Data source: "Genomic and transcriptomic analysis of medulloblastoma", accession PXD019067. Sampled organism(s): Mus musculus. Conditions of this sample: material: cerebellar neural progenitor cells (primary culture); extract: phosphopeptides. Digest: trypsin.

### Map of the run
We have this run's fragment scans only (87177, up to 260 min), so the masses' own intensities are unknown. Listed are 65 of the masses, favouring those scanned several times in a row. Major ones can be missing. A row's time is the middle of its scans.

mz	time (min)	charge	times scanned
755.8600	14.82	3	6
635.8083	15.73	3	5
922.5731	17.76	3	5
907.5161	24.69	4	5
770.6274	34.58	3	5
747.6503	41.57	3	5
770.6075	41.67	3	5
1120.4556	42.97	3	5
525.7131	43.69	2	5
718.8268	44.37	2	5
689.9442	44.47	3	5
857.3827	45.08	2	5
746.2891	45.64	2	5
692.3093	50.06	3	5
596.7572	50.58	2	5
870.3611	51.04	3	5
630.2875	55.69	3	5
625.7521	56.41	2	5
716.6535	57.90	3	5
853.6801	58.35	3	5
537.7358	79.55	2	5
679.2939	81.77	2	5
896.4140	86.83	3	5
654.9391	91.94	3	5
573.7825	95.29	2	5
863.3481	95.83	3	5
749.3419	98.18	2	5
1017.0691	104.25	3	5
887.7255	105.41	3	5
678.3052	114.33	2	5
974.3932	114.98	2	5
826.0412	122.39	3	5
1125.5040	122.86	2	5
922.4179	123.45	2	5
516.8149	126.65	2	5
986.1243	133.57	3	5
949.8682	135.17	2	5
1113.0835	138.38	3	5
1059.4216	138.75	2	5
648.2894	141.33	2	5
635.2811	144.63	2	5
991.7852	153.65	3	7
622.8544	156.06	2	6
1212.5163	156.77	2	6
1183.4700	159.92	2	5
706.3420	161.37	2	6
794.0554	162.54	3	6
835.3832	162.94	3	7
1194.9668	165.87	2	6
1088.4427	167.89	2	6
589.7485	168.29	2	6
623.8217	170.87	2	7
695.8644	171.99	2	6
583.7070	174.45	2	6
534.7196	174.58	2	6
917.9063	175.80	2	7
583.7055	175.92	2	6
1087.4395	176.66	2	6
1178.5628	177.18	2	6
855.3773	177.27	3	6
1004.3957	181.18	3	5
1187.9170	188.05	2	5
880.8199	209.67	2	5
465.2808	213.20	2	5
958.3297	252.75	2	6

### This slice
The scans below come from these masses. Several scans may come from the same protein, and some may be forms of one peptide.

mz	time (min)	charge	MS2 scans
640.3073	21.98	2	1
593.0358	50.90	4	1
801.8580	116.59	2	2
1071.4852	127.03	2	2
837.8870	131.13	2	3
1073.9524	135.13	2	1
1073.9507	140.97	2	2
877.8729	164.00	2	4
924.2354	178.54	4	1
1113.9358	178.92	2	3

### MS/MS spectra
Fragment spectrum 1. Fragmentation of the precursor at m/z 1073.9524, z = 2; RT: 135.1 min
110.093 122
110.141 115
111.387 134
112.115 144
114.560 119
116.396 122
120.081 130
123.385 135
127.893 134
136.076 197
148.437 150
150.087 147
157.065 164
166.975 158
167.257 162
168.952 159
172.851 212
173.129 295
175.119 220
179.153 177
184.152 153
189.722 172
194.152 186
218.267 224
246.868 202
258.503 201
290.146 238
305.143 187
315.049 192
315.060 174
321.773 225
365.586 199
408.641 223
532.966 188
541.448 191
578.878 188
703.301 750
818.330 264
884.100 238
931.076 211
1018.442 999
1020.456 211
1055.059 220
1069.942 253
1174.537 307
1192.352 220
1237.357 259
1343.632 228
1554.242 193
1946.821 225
Ions assigned:
  175.119 y1
  290.146 y2
  703.301 y7
  818.330 y8
  1018.442 y10
  1174.537 y12
  173.129 a2
  120.081 immonium F
Suggested sequence: TVSQQS[Phospho]FDGVSLDSGGPDDR
Chance of being right: 0.45
Not ruled out: T[Phospho]VSQQSFDGVSLDSGGPDDR [0.20]; TVS[Phospho]QQSFDGVSLDSGGPDDR [0.20]
The site of the modification is ambiguous.

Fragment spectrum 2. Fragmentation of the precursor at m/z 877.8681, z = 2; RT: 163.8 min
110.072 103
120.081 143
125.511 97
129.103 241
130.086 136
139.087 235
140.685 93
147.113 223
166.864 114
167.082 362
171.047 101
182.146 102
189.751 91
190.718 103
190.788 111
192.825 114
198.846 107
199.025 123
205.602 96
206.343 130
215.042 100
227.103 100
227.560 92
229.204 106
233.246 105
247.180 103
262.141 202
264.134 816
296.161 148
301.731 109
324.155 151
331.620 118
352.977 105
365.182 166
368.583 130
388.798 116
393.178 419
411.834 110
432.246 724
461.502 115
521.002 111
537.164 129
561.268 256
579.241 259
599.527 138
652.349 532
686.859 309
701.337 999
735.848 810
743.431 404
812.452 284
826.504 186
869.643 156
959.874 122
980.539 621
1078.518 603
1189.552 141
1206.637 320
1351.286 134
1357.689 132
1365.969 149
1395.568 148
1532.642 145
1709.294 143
Ions assigned:
  147.113 y1
  262.141 y2
  432.246 y4
  743.431 y7
  1078.518 y10
  701.337 y13^2
  129.103 y1-18
  130.086 y1-17
  812.452 y8-98
  980.539 y10-98
  1189.552 y11-18
  1206.637 y12-98
  652.349 y13-98^2
  735.848 y14-98^2
  579.241 b6-98
  227.103 PE internal
  324.155 PPE internal
Suggested sequence: DAS[Phospho]PPEPAS[Phospho]PTIGLDK
Chance of being right: 0.99

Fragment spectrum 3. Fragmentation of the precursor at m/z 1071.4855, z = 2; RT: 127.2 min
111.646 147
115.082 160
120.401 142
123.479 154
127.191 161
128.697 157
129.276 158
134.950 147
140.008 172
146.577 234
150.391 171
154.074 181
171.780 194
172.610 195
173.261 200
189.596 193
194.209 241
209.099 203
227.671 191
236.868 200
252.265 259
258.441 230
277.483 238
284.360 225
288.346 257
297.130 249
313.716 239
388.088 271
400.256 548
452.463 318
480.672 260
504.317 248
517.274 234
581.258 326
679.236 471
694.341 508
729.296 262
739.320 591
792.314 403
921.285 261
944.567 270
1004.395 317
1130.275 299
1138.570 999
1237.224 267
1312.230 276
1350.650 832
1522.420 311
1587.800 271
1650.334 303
Ions assigned:
  400.256 y4
  1138.570 y11
  1350.650 y13
  679.236 b6
  792.314 b7
  1004.395 b9
  581.258 b6-98
  694.341 b7-98
Suggested sequence: LPS[Phospho]DGELPDPGPC[Carbamidomethyl]AQQPVGK
Chance of being right: 0.60

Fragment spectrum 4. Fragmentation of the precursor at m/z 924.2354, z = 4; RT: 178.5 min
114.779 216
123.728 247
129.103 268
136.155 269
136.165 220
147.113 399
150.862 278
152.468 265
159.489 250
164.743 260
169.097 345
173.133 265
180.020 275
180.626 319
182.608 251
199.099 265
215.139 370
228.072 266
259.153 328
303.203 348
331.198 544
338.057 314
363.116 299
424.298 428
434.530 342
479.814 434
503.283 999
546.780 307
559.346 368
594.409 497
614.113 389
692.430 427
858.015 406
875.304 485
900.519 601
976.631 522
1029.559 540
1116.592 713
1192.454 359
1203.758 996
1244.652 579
Ions assigned:
  147.113 y1
  503.283 y4
  900.519 y8
  1029.559 y9
  1116.592 y10
  1244.652 y12
  594.409 b5
  976.631 b9
  1203.758 b11
  858.015 b16^2
  129.103 y1-18
  479.814 b9-18^2
  692.430 b13-18^2
  169.097 PA internal
  215.139 LT internal
Suggested sequence: RKPVLPALTINPTIAEGPS[Phospho]PTSEGASEANLVDLQK
Chance of being right: 0.70
Not ruled out: RKPVLPALTINPT[Phospho]IAEGPSPTSEGASEANLVDLQK [0.05]; RKPVLPALTINPTIAEGPSPTS[Phospho]EGASEANLVDLQK [0.05]; RKPVLPALTINPTIAEGPSPT[Phospho]SEGASEANLVDLQK [0.05]
The site of the modification is ambiguous.

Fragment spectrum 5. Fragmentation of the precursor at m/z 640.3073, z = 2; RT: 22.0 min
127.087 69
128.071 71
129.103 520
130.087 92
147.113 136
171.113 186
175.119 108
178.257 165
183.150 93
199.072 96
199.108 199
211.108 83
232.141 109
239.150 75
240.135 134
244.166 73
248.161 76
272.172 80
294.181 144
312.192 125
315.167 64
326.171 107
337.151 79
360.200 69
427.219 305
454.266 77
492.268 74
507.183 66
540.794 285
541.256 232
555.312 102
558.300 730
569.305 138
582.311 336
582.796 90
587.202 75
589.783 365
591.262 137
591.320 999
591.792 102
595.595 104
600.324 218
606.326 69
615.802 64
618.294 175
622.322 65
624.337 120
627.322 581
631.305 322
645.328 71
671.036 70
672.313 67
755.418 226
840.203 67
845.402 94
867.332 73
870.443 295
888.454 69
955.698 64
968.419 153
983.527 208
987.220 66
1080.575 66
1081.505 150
Ions assigned:
  175.119 y1
  232.141 y2
  360.200 y3
  558.300 y5
  968.419 y8
  1081.505 y9
  541.256 y9^2
  589.783 y10^2
  199.108 b2
  312.192 b3
  427.219 b4
  555.312 b5
  627.322 y6-98
  755.418 y7-98
  870.443 y8-98
  983.527 y9-98
  492.268 y9-98^2
  1080.575 y10-98
  540.794 y10-98^2
  294.181 b3-18
  624.337 b6-98
  171.113 a2
  591.320 precursor-98^2
  631.305 precursor-18^2
  326.171 PLD internal
  454.266 PLDK internal
Suggested sequence: TPLDKS[Phospho]PTQGR
Chance of being right: 0.99

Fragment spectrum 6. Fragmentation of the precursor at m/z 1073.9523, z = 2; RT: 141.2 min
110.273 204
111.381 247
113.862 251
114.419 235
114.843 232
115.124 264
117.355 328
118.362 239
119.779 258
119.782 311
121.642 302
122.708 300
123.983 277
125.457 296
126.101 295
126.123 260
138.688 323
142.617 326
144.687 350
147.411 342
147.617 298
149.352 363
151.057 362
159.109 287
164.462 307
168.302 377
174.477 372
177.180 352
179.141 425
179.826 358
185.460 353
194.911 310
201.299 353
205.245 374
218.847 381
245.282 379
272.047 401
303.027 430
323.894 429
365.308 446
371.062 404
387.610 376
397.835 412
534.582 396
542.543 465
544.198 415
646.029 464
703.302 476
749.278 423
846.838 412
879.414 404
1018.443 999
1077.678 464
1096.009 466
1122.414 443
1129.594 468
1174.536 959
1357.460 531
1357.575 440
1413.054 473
Ions assigned:
  703.302 y7
  1018.443 y10
  1174.536 y12
Suggested sequence: TVSQQS[Phospho]FDGVSLDSGGPDDR
Chance of being right: 0.30
Not ruled out: T[Phospho]VSQQSFDGVSLDSGGPDDR [0.20]; TVS[Phospho]QQSFDGVSLDSGGPDDR [0.05]
The site of the modification is ambiguous.

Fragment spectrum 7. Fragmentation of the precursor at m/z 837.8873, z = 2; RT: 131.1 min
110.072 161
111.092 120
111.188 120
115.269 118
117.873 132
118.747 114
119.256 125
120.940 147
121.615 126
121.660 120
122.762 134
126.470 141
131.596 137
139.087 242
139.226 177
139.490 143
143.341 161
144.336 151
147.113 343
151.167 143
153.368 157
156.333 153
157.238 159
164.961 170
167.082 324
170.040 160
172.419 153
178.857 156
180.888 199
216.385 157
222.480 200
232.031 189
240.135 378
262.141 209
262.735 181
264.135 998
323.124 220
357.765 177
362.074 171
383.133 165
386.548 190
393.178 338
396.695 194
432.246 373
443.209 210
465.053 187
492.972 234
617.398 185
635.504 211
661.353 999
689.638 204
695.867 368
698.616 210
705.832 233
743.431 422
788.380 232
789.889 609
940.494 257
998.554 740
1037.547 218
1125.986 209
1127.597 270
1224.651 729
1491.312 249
Compared with scan 2, the neutral mass is about 79.96 Da lighter. Recurring here: scan 2's y1, y2, y4 and y7. Moved by the same mass, divided by the ion's charge: scan 2's y10 to 998.554, y13^2 to 661.353.
Ions assigned:
  147.113 y1
  262.141 y2
  432.246 y4
  743.431 y7
  998.554 y10
  1127.597 y11
  1224.651 y12
  661.353 y13^2
  695.867 y14-98^2
Suggested sequence: DAS[Phospho]PPEPASPTIGLDK
Chance of being right: 0.99

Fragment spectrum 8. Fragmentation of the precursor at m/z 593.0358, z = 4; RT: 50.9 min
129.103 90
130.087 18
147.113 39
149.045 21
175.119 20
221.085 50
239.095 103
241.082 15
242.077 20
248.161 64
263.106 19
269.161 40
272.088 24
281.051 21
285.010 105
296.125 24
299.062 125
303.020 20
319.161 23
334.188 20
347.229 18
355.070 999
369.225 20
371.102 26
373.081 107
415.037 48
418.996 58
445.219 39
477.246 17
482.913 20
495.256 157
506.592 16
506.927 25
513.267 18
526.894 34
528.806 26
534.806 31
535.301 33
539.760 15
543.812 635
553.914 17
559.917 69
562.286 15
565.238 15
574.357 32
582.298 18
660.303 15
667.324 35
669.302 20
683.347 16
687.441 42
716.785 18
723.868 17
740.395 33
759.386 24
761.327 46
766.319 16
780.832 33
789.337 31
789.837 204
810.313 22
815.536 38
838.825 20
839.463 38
Ions assigned:
  175.119 y1
  369.225 y3
  334.188 b5^2
  667.324 b12^2
  445.219 b12^3
  723.868 b13^2
  482.913 b13^3
  759.386 b14^2
  506.592 b14^3
  582.298 y6-98
  683.347 y7-98
  506.927 b14^3 isotope
Suggested sequence: YRPLHNAASHEGLAATSGS[Phospho]PPR
Chance of being right: 0.60
Not ruled out: YRPLHNAASHEGLAATS[Phospho]GSPPR [0.25]
The site of the modification is ambiguous.

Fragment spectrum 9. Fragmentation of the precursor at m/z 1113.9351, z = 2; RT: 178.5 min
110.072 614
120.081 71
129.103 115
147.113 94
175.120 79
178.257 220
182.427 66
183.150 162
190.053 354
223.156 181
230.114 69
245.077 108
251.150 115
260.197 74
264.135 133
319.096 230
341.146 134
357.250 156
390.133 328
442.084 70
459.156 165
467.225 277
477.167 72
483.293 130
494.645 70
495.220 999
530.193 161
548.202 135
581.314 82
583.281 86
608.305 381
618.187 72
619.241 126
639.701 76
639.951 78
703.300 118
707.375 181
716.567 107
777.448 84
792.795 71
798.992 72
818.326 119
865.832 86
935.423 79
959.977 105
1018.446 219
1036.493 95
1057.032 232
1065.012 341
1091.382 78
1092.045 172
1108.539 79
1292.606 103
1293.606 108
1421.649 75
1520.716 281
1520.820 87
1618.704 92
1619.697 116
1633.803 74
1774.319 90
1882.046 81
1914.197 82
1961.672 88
Ions assigned:
  175.120 y1
  703.300 y7
  818.326 y8
  1018.446 y10
  120.081 immonium F
Suggested sequence: T[Phospho]VSQQS[Phospho]FDGVSLDSGGPDDR
Chance of being right: 0.40
Not ruled out: TVS[Phospho]QQS[Phospho]FDGVSLDSGGPDDR [0.10]; T[Phospho]VS[Phospho]QQSFDGVSLDSGGPDDR [0.10]
The site of the modification is ambiguous.

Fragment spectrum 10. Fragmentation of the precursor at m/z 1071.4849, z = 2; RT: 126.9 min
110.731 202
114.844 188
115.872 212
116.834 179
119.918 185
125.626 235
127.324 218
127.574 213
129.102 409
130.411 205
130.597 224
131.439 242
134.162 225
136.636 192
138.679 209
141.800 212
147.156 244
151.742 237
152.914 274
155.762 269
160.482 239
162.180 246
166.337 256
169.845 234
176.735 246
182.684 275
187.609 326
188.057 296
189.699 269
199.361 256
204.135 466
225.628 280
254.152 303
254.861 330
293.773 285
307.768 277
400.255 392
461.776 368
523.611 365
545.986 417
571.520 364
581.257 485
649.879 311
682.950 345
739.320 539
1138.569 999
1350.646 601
Ions assigned:
  204.135 y2
  400.255 y4
  1138.569 y11
  1350.646 y13
  129.102 y1-18
  581.257 b6-98
  254.152 PVG internal
Suggested sequence: LPS[Phospho]DGELPDPGPC[Carbamidomethyl]AQQPVGK
Chance of being right: 0.90

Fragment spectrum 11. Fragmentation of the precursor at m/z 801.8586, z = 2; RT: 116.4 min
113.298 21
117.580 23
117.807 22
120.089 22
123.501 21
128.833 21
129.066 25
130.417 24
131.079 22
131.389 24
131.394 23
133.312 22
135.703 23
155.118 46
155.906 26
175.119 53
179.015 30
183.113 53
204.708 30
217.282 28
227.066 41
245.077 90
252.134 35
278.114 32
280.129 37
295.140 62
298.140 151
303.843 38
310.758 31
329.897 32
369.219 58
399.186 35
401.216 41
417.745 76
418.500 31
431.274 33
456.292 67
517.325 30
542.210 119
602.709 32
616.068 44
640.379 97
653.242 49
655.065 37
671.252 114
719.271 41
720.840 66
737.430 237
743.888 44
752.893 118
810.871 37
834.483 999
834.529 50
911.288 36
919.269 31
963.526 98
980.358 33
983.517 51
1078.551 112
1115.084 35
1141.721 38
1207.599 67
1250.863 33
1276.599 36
Ions assigned:
  175.119 y1
  456.292 y4
  640.379 y6
  737.430 y7
  369.219 y7^2
  834.483 y8
  417.745 y8^2
  963.526 y9
  1078.551 y10
  1207.599 y11
  183.113 b2-98
  298.140 b3-98
  542.210 b5-98
  671.252 b6-98
  227.066 DE-18 internal
  245.077 DE internal
Suggested sequence: S[Phospho]LDEDEPPPSPLAR
Chance of being right: 0.99

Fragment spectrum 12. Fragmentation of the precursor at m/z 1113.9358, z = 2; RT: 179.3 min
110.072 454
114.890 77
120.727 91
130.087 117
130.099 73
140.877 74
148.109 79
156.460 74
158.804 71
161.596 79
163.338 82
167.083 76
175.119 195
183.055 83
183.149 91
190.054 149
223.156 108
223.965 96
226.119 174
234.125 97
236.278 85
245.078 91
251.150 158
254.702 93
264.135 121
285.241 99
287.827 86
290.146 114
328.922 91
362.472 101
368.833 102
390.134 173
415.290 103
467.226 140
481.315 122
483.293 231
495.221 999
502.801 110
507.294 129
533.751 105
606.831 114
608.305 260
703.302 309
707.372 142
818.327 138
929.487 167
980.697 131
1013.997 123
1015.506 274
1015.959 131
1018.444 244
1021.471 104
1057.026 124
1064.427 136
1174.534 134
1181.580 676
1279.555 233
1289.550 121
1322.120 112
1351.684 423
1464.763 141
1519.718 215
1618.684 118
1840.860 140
Ions assigned:
  175.119 y1
  290.146 y2
  703.302 y7
  818.327 y8
  1018.444 y10
  1174.534 y12
  1289.550 y13
Suggested sequence: T[Phospho]VSQQS[Phospho]FDGVSLDSGGPDDR
Chance of being right: 0.50
Not ruled out: TVS[Phospho]QQS[Phospho]FDGVSLDSGGPDDR [0.20]; T[Phospho]VS[Phospho]QQSFDGVSLDSGGPDDR [0.15]
The site of the modification is ambiguous.

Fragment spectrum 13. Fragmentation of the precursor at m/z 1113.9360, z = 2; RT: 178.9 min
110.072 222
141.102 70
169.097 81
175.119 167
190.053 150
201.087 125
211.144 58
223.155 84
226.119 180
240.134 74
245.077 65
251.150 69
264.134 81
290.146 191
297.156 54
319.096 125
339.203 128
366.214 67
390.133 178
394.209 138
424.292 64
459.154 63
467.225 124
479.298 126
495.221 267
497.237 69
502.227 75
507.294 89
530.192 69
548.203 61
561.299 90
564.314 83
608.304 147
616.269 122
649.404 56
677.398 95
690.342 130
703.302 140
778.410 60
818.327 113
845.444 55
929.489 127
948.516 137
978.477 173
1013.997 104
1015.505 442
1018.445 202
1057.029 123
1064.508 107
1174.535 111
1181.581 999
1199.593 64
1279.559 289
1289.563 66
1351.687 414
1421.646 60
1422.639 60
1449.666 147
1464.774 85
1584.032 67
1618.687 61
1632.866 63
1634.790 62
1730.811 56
Ions assigned:
  175.119 y1
  290.146 y2
  502.227 y4
  616.269 y6
  703.302 y7
  818.327 y8
  1018.445 y10
  1174.535 y12
  1289.563 y13
Suggested sequence: T[Phospho]VSQQS[Phospho]FDGVSLDSGGPDDR
Chance of being right: 0.50
Not ruled out: TVS[Phospho]QQS[Phospho]FDGVSLDSGGPDDR [0.25]; T[Phospho]VS[Phospho]QQSFDGVSLDSGGPDDR [0.15]
The site of the modification is ambiguous.

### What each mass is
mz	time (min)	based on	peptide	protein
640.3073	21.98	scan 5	TPLDKS[Phospho]PTQGR	Bltp3a
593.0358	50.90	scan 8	YRPLHNAASHEGLAATSGS[Phospho]PPR (site uncertain)	Samd14
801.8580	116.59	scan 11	S[Phospho]LDEDEPPPSPLAR	Samd14
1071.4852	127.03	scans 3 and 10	LPS[Phospho]DGELPDPGPC[Carbamidomethyl]AQQPVGK	Bltp3a
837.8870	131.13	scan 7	DAS[Phospho]PPEPASPTIGLDK	Samd14
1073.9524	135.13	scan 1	TVSQQS[Phospho]FDGVSLDSGGPDDR (site uncertain)	Bltp3a
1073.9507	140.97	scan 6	TVSQQS[Phospho]FDGVSLDSGGPDDR (only a guess)	Bltp3a, if the peptide is right
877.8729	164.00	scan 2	DAS[Phospho]PPEPAS[Phospho]PTIGLDK	Samd14
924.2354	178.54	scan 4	RKPVLPALTINPTIAEGPS[Phospho]PTSEGASEANLVDLQK (site uncertain)	Map2k2
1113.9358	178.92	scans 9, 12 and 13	T[Phospho]VSQQS[Phospho]FDGVSLDSGGPDDR (site uncertain)	Bltp3a

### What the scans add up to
- Scans 1, 5, 10, 12 and 13: 3 peptides of MKIAA4127 protein (Bltp3a, Q570Z6). These scans cover residues 518-528, 1021-1040 and 1174-1193 of its 1510 residues. Scans 3, 6 and 9 may belong here too.
- Scans 2, 7, 8 and 11: 3 peptides of Sterile alpha motif domain-containing protein 14 (Samd14, Q8K070). These scans cover residues 108-143 and 171-186 of its 417 residues.